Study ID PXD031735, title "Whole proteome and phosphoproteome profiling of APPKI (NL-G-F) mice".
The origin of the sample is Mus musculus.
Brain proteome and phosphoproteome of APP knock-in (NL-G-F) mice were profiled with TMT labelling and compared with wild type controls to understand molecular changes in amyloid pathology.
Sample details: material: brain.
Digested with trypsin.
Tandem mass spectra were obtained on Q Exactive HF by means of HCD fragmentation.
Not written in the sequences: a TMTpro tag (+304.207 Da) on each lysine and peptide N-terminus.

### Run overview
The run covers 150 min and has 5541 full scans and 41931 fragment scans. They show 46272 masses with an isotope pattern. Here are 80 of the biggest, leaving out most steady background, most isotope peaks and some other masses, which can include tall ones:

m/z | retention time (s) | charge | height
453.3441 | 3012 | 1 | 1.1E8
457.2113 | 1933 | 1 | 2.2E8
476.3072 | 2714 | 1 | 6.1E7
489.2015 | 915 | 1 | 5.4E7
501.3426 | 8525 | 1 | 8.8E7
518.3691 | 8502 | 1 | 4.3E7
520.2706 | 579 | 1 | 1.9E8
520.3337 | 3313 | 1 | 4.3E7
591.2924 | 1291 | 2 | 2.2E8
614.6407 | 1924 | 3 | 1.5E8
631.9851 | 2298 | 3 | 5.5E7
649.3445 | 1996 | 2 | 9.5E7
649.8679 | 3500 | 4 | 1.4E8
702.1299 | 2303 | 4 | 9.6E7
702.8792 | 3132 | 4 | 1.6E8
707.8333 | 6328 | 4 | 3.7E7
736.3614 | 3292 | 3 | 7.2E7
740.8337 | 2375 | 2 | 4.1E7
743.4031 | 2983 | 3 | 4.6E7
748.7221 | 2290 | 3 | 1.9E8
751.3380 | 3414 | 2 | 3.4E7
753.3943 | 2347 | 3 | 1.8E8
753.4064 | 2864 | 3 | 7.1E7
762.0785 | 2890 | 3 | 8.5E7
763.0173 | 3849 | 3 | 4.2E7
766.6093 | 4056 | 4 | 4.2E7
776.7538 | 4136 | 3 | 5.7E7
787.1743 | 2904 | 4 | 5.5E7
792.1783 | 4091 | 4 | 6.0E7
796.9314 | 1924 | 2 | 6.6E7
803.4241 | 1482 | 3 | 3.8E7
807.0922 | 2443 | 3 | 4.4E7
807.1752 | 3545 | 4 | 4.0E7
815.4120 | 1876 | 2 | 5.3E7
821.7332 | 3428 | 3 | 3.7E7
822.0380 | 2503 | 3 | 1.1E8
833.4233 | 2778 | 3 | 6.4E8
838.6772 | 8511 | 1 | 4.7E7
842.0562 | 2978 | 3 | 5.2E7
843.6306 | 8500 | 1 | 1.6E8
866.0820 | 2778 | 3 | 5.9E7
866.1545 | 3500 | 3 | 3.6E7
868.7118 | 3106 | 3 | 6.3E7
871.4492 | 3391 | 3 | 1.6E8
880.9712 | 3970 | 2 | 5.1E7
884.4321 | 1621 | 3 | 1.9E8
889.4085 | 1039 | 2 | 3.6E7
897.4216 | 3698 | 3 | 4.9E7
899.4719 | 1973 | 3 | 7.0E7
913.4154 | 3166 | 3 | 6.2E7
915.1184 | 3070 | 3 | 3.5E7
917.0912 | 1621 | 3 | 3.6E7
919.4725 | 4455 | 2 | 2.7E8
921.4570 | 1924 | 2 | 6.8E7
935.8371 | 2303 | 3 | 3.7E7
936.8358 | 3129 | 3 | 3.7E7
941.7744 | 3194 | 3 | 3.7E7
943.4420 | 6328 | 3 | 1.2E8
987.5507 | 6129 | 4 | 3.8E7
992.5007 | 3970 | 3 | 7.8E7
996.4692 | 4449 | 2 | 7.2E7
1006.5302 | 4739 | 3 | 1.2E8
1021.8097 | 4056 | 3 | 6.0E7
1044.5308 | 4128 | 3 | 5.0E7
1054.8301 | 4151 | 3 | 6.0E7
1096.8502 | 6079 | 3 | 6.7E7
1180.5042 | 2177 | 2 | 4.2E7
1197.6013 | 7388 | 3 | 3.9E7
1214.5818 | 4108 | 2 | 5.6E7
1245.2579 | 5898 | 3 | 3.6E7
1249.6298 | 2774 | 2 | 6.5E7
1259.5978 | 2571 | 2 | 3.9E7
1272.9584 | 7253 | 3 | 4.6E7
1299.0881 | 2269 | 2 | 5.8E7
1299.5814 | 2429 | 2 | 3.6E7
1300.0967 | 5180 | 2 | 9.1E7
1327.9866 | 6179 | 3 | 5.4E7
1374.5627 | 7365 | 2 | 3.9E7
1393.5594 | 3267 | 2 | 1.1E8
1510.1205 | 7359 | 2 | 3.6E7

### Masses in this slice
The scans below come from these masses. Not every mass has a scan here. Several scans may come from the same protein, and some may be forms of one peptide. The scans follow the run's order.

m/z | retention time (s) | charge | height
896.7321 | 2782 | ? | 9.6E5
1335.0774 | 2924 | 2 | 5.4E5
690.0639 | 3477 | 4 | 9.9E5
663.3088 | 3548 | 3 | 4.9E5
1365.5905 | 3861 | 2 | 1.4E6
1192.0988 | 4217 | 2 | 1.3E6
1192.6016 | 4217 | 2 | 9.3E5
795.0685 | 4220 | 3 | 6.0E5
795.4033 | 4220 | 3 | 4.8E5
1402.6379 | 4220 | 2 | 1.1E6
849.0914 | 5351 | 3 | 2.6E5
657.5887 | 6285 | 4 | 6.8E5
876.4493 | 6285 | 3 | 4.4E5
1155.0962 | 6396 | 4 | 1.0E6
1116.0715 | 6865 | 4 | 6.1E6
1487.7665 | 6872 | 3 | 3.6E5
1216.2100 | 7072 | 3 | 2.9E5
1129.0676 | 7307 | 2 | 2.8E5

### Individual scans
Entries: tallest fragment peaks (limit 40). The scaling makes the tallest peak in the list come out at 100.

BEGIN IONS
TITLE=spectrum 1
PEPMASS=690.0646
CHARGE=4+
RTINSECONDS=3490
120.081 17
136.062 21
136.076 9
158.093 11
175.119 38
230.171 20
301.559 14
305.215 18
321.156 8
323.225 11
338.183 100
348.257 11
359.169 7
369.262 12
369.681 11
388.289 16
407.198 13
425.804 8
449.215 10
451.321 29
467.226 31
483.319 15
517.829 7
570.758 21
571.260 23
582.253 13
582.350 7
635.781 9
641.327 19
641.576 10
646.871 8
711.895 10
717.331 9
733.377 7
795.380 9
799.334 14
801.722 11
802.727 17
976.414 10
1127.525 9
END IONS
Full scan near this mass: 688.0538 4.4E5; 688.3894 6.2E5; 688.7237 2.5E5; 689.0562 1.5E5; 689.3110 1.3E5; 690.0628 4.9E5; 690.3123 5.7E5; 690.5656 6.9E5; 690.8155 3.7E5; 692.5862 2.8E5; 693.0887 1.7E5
Peptide matches:
#1 KLDS(ph)EEEFGS(ph)ERDEYR	0.99
Source protein: Chromodomain helicase DNA binding protein 3 (Chd3, B1AR17)
Peak labels: imm. F 120.08, imm. Y 136.08, y1-NH3 158.09, y1 175.12, tag ion 305.22, y2-NH3 321.16, y2 338.18, b1 2+ 369.26, y5 2+ 369.68, b2 2+ 425.80, y3-H2O 449.22, y3 467.23, b3 2+ 483.32, b4-H3PO4 2+ 517.83, y9-H3PO4 2+ 570.76, y9-H3PO4 2+ isotope 571.26, y4 582.25, b5-H3PO4 2+ 582.35, b6-H3PO4 2+ 646.87

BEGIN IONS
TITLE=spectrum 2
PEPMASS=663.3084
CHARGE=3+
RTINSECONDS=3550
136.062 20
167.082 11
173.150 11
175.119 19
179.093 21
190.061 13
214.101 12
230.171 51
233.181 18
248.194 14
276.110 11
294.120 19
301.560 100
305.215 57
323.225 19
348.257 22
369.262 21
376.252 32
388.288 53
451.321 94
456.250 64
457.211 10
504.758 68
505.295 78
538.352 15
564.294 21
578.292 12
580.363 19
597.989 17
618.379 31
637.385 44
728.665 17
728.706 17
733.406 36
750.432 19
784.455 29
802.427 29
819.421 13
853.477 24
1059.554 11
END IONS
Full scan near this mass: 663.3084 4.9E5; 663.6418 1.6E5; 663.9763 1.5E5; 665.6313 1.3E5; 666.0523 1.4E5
Peptide matches:
#1 AEIDS(ph)HS(ph)FGEK	0.99
Source protein: BCL2/adenovirus E1B 19 kDa protein-interacting protein 3 (Bnip3, O55003)
Peak labels: tag ion 305.22, a1 348.26, b1 376.25, y1 451.32, b2 505.30, y2 580.36, b3 618.38, y3 637.39, b4 733.41, y4 784.46, b5-H3PO4 802.43, y5-H3PO4 853.48

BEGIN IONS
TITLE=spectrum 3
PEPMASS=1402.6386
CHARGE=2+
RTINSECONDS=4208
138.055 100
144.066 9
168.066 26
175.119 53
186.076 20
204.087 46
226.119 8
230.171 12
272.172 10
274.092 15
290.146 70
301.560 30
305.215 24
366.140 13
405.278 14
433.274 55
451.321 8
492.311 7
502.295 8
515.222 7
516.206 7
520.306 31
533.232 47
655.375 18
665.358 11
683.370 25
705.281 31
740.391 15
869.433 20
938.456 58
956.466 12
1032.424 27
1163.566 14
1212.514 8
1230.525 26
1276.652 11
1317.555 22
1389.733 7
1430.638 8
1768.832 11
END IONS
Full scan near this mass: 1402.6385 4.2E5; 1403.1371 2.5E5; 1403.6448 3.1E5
Peptide matches:
#1 QSYGES(ph)PQLLSPTPTEGDQDDR	0.99
Source protein: Isoform 4 of Actin-binding LIM protein 2 (Ablim2, Q8BL65-4) (or a close relative)
Peak labels: y1 175.12, int PQ 226.12, y2 290.15, tag ion 305.22, a1 405.28, b1 433.27, a2 492.31, b2-H2O 502.30, y4-H2O 515.22, y4-NH3 516.21, b2 520.31, y4 533.23, a3 655.38, b3-H2O 665.36, b3 683.37, y6 705.28, b4 740.39, b5 869.43, b6-H3PO4 938.46, y9 1032.42, b8-H3PO4 1163.57, y11-H2O 1212.51, y11 1230.53, b9-H3PO4 1276.65, y12 1317.56, b10-H3PO4 1389.73, y13 1430.64, y16 1768.83

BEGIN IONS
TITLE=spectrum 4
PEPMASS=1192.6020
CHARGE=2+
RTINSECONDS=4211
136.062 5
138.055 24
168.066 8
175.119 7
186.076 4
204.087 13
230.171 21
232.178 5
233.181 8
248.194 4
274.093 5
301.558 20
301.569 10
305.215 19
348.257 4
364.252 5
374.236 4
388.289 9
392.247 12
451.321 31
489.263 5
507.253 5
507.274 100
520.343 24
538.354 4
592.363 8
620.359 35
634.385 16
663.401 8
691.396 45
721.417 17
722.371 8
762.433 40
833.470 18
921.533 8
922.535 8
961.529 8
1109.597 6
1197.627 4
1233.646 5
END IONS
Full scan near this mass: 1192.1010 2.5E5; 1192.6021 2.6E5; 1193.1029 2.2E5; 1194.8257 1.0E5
Peptide matches:
#1 SDIAAAQQSGMSLSNS(ph)K picked at isotope +1	0.90
#2 SDIAAAQQSGMSLS(ph)NSK picked at isotope +1	0.10
The doubt is over which residue is modified.
Source protein: Septin 8 (Septin8, B1AQZ0)
Peak labels under the best match: tag ion 305.22, a1 364.25, b1 392.25, y1 451.32, b2-H2O 489.26, b2 507.27, y2-H3PO4 520.34, a3 592.36, b3 620.36, y3-H3PO4 634.39, a4 663.40, b4 691.40, y4-H3PO4 721.42, b5 762.43, b6 833.47, y6-H3PO4 921.53, y6-H3PO4 isotope 922.54, b7 961.53, y8-H3PO4 1109.60, b10 1233.65

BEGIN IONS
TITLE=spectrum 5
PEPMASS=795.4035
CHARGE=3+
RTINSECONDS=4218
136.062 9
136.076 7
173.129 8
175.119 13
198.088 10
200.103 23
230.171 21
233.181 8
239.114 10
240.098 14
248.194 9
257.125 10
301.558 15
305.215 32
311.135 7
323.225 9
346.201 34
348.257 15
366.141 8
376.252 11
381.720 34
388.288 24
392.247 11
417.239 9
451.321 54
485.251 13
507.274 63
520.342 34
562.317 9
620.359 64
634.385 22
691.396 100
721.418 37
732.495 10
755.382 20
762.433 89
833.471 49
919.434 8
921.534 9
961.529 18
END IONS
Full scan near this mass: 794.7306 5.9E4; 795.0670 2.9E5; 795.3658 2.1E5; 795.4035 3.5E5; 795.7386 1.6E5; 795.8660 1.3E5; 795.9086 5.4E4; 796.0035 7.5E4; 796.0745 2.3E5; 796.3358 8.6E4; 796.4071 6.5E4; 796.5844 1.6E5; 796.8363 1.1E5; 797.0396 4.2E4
Peptide matches:
#1 SDIAAAQQSGMSLSNS(ph)K picked at isotope +1	0.95
Source protein: Septin 8 (Septin8, B1AQZ0)
Peak labels: int AQ 200.10, int QQ 257.13, tag ion 305.22, b1 392.25, y1 451.32, b2 507.27, y2-H3PO4 520.34, b3 620.36, y3-H3PO4 634.39, b4 691.40, y4-H3PO4 721.42, b5 762.43, b6 833.47, y6-H3PO4 921.53, b7 961.53

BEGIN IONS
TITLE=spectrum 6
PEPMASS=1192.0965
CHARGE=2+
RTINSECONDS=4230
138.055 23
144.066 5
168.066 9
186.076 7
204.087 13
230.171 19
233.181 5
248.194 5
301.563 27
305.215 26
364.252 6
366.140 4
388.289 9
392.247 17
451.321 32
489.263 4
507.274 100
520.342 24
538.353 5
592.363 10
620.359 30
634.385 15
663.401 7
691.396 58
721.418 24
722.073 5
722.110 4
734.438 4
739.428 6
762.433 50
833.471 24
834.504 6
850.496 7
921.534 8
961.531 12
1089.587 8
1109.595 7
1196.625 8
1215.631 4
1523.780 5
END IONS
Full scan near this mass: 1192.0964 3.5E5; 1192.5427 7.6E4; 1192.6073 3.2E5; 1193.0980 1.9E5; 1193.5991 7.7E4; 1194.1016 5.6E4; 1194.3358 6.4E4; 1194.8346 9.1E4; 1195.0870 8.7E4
Peptide matches:
#1 SDIAAAQQSGMSLSNS(ph)K	0.85
#2 SDIAAAQQSGMSLS(ph)NSK	0.10
The doubt is over which residue is modified.
Source protein: Septin 8 (Septin8, B1AQZ0)
Peak labels under the best match: tag ion 305.22, a1 364.25, b1 392.25, y1 451.32, b2-H2O 489.26, b2 507.27, y2-H3PO4 520.34, a3 592.36, b3 620.36, y3-H3PO4 634.39, a4 663.40, b4 691.40, y4-H3PO4 721.42, a5 734.44, b5 762.43, b6 833.47, y5-H3PO4 834.50, y6-H3PO4 921.53, b7 961.53, b8 1089.59, y8-H3PO4 1109.60, y9-H3PO4 1196.63, b10-H2O 1215.63, y12-H3PO4 1523.78

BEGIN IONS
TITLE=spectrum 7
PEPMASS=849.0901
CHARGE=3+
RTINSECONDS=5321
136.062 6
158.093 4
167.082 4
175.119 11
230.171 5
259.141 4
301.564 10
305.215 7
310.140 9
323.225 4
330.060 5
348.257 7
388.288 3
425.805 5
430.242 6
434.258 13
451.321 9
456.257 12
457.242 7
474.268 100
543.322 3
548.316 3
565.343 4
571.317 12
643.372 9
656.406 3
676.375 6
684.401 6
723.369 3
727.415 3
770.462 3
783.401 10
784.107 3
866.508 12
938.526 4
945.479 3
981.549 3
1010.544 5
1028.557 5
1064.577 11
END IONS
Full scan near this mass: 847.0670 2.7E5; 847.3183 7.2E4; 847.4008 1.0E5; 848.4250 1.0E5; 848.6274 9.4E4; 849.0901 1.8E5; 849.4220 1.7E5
Peptide matches:
#1 EHLLS(ph)PPRS(ph)PALPPDPTTR	0.90
Source protein: Protein shisa-7 (Shisa7, Q8C3Q5)
Peak labels: y1-NH3 158.09, y1 175.12, y2-NH3 259.14, tag ion 305.22, int PPD 310.14, b1 434.26, y4-H2O 456.26, y4-NH3 457.24, y4 474.27, a2 543.32, b2 571.32, a3 656.41, b3 684.40, y7 783.40, b5-H3PO4 866.51, y10 1064.58

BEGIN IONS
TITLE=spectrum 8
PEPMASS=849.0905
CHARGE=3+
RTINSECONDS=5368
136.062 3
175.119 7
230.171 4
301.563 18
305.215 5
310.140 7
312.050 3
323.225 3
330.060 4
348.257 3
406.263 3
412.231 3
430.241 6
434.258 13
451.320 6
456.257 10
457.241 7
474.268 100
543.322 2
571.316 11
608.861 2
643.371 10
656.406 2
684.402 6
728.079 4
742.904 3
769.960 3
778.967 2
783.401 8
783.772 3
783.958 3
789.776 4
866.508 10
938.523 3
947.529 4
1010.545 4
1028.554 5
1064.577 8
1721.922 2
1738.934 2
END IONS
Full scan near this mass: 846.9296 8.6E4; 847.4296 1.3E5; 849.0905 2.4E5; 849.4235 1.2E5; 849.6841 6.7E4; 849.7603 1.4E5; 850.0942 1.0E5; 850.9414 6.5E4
The same precursor as scan 7. The peaks in common include scan 7's b1, b2, b3, y1, y4, y7 and y10.
Peptide matches:
#1 EHLLS(ph)PPRS(ph)PALPPDPTTR	0.99
Source protein: Protein shisa-7 (Shisa7, Q8C3Q5)
Peak labels: y1 175.12, tag ion 305.22, int PPD 310.14, a1 406.26, b1 434.26, y4-H2O 456.26, y4-NH3 457.24, y4 474.27, a2 543.32, b2 571.32, b8-H3PO4 2+ 608.86, a3 656.41, b3 684.40, y7 783.40, b5-H3PO4 866.51, y10 1064.58

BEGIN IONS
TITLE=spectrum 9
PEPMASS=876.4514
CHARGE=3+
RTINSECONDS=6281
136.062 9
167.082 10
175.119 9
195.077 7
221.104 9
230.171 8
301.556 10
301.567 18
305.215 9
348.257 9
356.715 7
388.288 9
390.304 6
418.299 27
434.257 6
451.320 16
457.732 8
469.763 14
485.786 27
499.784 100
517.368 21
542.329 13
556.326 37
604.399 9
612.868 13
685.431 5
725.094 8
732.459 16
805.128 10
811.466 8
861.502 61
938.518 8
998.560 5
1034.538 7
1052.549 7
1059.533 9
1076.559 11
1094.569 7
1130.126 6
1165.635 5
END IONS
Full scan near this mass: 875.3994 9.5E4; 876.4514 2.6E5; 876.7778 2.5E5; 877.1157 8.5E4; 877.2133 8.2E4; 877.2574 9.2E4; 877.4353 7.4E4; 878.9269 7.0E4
Peptide matches:
#1 LVSQEHLLLSS(ph)PEALRQS(ph)R	0.90
#2 LVSQEHLLLS(ph)SPEALRQS(ph)R	0.10
The doubt is over which residue is modified.
Source protein: Protein shisa-7 (Shisa7, Q8C3Q5)
Peak labels under the best match: y1 175.12, tag ion 305.22, y6-H3PO4 2+ 356.72, a1 390.30, b1 418.30, y8-H3PO4 2+ 469.76, b6 2+ 499.78, b2 517.37, b7 2+ 556.33, b3 604.40, b8 2+ 612.87, b4 732.46, b5 861.50, y8-H3PO4 938.52, b6 998.56

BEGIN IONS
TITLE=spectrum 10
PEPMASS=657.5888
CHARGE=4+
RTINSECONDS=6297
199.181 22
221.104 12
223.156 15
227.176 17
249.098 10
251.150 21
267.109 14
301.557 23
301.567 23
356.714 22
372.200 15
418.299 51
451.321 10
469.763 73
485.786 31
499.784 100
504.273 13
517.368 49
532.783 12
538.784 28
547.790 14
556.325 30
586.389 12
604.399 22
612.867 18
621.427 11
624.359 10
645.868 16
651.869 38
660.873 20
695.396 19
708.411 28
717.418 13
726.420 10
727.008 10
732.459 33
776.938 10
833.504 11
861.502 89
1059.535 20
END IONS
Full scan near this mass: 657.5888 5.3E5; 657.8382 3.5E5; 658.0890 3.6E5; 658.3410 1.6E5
The same neutral mass as scan 9, in a different charge state and at about the same time. Shared peaks include that scan's b1, b2, b3, b4, b5, b6 2+, b7 2+ and b8 2+.
Peptide matches:
#1 LVSQEHLLLSS(ph)PEALRQS(ph)R	0.85
#2 LVSQEHLLLS(ph)SPEALRQS(ph)R	0.15
The doubt is over which residue is modified.
Source protein: Protein shisa-7 (Shisa7, Q8C3Q5)
Peak labels under the best match: int LL-CO 199.18, int HL-CO 223.16, int LL 227.18, int EH-H2O 249.10, int HL 251.15, int EH 267.11, y6-H3PO4 2+ 356.71, y3-H3PO4 372.20, b1 418.30, y8-H3PO4 2+ 469.76, b6 2+ 499.78, b2 517.37, b7 2+ 556.33, b3-H2O 586.39, b3 604.40, b8 2+ 612.87, b4 732.46, a5 833.50, b5 861.50

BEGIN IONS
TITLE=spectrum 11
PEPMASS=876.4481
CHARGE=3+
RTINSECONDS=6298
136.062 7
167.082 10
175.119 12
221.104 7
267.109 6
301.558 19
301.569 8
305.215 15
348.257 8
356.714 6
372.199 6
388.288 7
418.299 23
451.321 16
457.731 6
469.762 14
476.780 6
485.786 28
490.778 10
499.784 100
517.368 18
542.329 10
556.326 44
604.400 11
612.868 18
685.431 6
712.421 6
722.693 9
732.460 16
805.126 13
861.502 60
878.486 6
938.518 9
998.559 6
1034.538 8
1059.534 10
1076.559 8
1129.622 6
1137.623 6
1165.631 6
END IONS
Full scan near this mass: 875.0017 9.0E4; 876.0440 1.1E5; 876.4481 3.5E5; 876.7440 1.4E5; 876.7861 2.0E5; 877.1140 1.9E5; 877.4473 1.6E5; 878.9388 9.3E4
The same neutral mass as scan 10, in a different charge state and at about the same time. The peaks in common include scan 10's b1, b2, b3, b4, b5, b6 2+, b7 2+ and b8 2+.
Peptide matches:
#1 LVSQEHLLLSS(ph)PEALRQS(ph)R	0.90
#2 LVSQEHLLLS(ph)SPEALRQS(ph)R	0.10
The doubt is over which residue is modified.
Source protein: Protein shisa-7 (Shisa7, Q8C3Q5)
Peak labels under the best match: y1 175.12, int EH 267.11, tag ion 305.22, y6-H3PO4 2+ 356.71, y3-H3PO4 372.20, b1 418.30, y8-H3PO4 2+ 469.76, b6-H2O 2+ 490.78, b6 2+ 499.78, b2 517.37, b7 2+ 556.33, b3 604.40, b8 2+ 612.87, y6-H3PO4 712.42, b4 732.46, b5 861.50, y8-H3PO4 938.52, b6 998.56

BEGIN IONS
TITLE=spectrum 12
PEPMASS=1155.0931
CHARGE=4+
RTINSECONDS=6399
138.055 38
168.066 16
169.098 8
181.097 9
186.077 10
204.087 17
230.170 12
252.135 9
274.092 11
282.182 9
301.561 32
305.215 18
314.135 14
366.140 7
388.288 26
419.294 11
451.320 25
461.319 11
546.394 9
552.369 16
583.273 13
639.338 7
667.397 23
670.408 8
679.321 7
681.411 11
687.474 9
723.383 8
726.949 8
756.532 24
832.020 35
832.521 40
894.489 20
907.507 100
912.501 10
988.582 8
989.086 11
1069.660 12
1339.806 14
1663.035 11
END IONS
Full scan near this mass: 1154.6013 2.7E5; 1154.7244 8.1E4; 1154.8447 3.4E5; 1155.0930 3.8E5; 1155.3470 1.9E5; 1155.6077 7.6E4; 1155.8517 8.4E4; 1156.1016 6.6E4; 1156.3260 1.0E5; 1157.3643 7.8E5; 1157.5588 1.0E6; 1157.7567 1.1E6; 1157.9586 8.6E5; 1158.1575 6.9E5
Peptide matches:
#1 RHSGTS(ph)PQASPALLTEEGS(ph)PTAPTDPILKPEETK picked at isotope +2	0.15
#2 RHSGTS(ph)PQAS(ph)PALLTEEGSPTAPTDPILKPEETK picked at isotope +2	0.15
#3 RHSGTSPQAS(ph)PALLTEEGS(ph)PTAPTDPILKPEETK picked at isotope +2	0.10
#4 RHS(ph)GTSPQASPALLTEEGS(ph)PTAPTDPILKPEETK picked at isotope +2	0.10
#5 none of these	0.50
The doubt is over which residue is modified.
Source protein: Serine/threonine-protein kinase LMTK2 (Lmtk2, Q3TYD6), if the peptide is right
Peak labels under the best match: int PA 169.10, int PAL 282.18, tag ion 305.22, int PTD 314.14, y1 451.32, b1 461.32, int LK 546.39, y2 552.37, int PTAPTD 583.27, b3-H2O 667.40, y6 2+ 670.41, y3 681.41, y7 2+ 726.95, int PILK 756.53, y9 2+ 832.02, y9 2+ isotope 832.52, y5 907.51, b6-H3PO4 912.50, y12 2+ 988.58, y12 2+ isotope 989.09, y6 1339.81, y9 1663.04

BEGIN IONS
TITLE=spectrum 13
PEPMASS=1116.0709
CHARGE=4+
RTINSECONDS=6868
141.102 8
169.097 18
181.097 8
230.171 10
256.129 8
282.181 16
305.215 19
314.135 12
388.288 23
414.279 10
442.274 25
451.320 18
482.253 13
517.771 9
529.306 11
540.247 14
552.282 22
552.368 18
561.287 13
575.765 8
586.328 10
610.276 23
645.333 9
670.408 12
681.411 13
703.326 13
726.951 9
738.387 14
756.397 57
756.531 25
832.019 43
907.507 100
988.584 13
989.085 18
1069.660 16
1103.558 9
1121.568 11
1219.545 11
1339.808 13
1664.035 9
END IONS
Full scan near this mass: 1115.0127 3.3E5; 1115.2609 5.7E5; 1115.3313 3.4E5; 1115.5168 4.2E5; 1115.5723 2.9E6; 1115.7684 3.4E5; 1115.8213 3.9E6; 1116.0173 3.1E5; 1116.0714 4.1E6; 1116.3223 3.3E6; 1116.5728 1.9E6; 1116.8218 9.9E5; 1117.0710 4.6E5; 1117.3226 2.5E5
Peptide matches:
#1 HSGTS(ph)PQAS(ph)PALLTEEGSPTAPTDPILKPEETK picked at isotope +2	0.50
#2 HSGTS(ph)PQASPALLTEEGS(ph)PTAPTDPILKPEETK picked at isotope +2	0.15
#3 HSGT(ph)SPQAS(ph)PALLTEEGSPTAPTDPILKPEETK picked at isotope +2	0.10
#4 none of these	0.25
The doubt is over which residue is modified.
Source protein: Serine/threonine-protein kinase LMTK2 (Lmtk2, Q3TYD6), if the peptide is right
Peak labels under the best match: int PA-CO 141.10, int PA 169.10, int PAL 282.18, tag ion 305.22, int PTD 314.14, a1 414.28, b1 442.27, y1 451.32, b2 529.31, b7 2+ 540.25, y2 552.37, b8 2+ 575.77, b3 586.33, b9-H3PO4 2+ 610.28, y6 2+ 670.41, y3 681.41, y7 2+ 726.95, b5-H3PO4 756.40, int PILK 756.53, y9 2+ 832.02, y5 907.51, y12 2+ 988.58, y12 2+ isotope 989.09, b9-H3PO4 1219.55, y6 1339.81

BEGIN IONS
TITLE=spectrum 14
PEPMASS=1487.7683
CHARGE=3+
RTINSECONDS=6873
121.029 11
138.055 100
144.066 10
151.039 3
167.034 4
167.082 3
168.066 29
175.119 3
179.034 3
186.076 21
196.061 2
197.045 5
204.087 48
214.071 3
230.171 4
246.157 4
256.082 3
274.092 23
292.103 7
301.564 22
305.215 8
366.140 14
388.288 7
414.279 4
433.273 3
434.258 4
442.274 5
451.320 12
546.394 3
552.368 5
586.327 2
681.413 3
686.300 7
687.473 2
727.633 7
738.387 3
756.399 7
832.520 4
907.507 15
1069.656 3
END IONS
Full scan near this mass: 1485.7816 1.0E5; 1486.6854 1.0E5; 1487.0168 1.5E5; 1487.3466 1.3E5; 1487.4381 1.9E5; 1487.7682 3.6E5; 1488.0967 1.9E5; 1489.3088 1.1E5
Peptide matches:
#1 HSGTS(ph)PQASPALLTEEGS(ph)PTAPTDPILKPEETK picked at isotope +2	0.15
#2 HSGTS(ph)PQAS(ph)PALLTEEGSPTAPTDPILKPEETK picked at isotope +2	0.10
#3 HSGTSPQAS(ph)PALLTEEGS(ph)PTAPTDPILKPEETK picked at isotope +2	0.05
#4 HSGTS(ph)PQASPALLTEEGSPTAPT(ph)DPILKPEETK picked at isotope +2	0.05
#5 none of these	0.65
The doubt is over which residue is modified.
Source protein: Serine/threonine-protein kinase LMTK2 (Lmtk2, Q3TYD6), if the peptide is right
Peak labels under the best match: tag ion 305.22, a1 414.28, b1 442.27, y1 451.32, y2 552.37, b3 586.33, y3 681.41, b5-H3PO4 756.40, y5 907.51

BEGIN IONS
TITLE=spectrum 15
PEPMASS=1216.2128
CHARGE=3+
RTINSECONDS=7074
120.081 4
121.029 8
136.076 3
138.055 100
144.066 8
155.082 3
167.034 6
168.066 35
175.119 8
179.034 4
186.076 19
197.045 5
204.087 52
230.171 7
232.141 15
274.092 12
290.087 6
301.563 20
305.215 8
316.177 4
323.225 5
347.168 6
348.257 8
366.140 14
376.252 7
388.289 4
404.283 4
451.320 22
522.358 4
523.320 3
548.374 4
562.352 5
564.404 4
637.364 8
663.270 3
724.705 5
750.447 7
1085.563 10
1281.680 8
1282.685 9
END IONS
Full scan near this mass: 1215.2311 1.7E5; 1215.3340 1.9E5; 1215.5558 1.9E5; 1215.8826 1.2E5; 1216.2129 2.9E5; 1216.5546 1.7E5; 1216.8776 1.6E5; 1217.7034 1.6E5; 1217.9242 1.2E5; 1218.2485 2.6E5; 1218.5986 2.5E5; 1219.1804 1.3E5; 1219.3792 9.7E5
Peptide matches:
#1 AFNLHS(ph)LSSESEDDT(ph)EHPVPIIVSNDDGR picked at isotope +2	0.15
#2 AFNLHS(ph)LSSES(ph)EDDTEHPVPIIVSNDDGR picked at isotope +2	0.15
#3 AFNLHS(ph)LSS(ph)ESEDDTEHPVPIIVSNDDGR picked at isotope +2	0.15
#4 AFNLHS(ph)LS(ph)SESEDDTEHPVPIIVSNDDGR picked at isotope +2	0.10
#5 none of these	0.45
The doubt is over which residue is modified.
Source protein: Serine/threonine-protein kinase LMTK2 (Lmtk2, Q3TYD6), if the peptide is right
Peak labels under the best match: imm. F 120.08, y1 175.12, y2 232.14, tag ion 305.22, y3 347.17, a1 348.26, b1 376.25, b2 523.32, b3 637.36, y6 663.27, b4 750.45, y10 1085.56, y12 1281.68, y12 isotope 1282.69

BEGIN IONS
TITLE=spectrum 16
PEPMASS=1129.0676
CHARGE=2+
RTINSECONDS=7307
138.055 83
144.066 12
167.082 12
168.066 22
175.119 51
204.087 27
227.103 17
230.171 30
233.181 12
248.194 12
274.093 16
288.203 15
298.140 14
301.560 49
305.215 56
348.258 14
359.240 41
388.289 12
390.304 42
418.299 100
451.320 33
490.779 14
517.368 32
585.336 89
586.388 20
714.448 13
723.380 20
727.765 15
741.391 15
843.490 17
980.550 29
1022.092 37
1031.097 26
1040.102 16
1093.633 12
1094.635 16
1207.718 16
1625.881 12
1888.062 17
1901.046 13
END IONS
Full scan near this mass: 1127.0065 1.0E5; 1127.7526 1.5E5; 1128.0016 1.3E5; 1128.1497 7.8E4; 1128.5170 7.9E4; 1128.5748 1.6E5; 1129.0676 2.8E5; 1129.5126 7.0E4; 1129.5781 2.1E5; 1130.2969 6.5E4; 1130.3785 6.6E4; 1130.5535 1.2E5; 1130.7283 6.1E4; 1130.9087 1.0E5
Peptide matches:
#1 LVS(ph)QEHLLLSS(ph)PEALR picked at isotope +1	0.55
#2 LVS(ph)QEHLLLS(ph)SPEALR picked at isotope +1	0.05
#3 none of these	0.40
The doubt is over which residue is modified.
Source protein: Protein shisa-7 (Shisa7, Q8C3Q5), if the peptide is right
Peak labels under the best match: y1 175.12, int PE 227.10, y2 288.20, int PEA 298.14, tag ion 305.22, y3 359.24, a1 390.30, b1 418.30, b2 517.37, y5 585.34, b3-H3PO4 586.39, b4-H3PO4 714.45, y7-H3PO4 741.39, b5-H3PO4 843.49, b6-H3PO4 980.55, b7-H3PO4 1093.63, b7-H3PO4 isotope 1094.64

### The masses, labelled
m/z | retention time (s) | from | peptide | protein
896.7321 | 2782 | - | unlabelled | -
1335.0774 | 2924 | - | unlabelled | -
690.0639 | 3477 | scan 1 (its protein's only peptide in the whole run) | KLDS(ph)EEEFGS(ph)ERDEYR | Chd3 (rests on one peptide)
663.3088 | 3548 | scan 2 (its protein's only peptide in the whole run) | AEIDS(ph)HS(ph)FGEK | Bnip3 (rests on one peptide)
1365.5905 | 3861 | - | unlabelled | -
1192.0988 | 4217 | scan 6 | SDIAAAQQSGMSLSNS(ph)K (site uncertain) | Septin8
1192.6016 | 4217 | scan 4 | SDIAAAQQSGMSLSNS(ph)K picked at isotope +1 (site uncertain) | Septin8
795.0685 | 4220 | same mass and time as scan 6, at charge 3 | SDIAAAQQSGMSLSNS(ph)K (site uncertain) | Septin8
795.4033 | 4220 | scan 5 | SDIAAAQQSGMSLSNS(ph)K picked at isotope +1 | Septin8
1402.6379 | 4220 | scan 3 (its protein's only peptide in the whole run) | QSYGES(ph)PQLLSPTPTEGDQDDR | Ablim2 (or a close relative) (rests on one peptide)
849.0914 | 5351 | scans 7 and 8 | EHLLS(ph)PPRS(ph)PALPPDPTTR | Shisa7
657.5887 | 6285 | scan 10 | LVSQEHLLLSS(ph)PEALRQS(ph)R (site uncertain) | Shisa7
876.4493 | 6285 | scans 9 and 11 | LVSQEHLLLSS(ph)PEALRQS(ph)R (site uncertain) | Shisa7
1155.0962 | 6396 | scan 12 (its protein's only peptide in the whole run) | RHSGTS(ph)PQASPALLTEEGS(ph)PTAPTDPILKPEETK picked at isotope +2 (only a guess) | Lmtk2, if the peptide is right (rests on one peptide)
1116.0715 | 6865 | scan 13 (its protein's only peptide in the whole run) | HSGTS(ph)PQAS(ph)PALLTEEGSPTAPTDPILKPEETK picked at isotope +2 (uncertain) | Lmtk2, if the peptide is right (rests on one peptide)
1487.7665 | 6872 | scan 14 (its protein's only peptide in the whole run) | HSGTS(ph)PQASPALLTEEGS(ph)PTAPTDPILKPEETK picked at isotope +2 (only a guess) | Lmtk2, if the peptide is right (rests on one peptide)
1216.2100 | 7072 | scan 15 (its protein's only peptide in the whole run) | AFNLHS(ph)LSSESEDDT(ph)EHPVPIIVSNDDGR picked at isotope +2 (only a guess) | Lmtk2, if the peptide is right (rests on one peptide)
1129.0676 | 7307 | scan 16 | LVS(ph)QEHLLLSS(ph)PEALR picked at isotope +1 (uncertain) | Shisa7, if the peptide is right

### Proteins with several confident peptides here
- Scans 7, 8, 9, 10 and 11: 2 peptides of Protein shisa-7 (Shisa7, Q8C3Q5). These scans cover residues 428-465 of its 558 residues. Scan 16 may belong here too.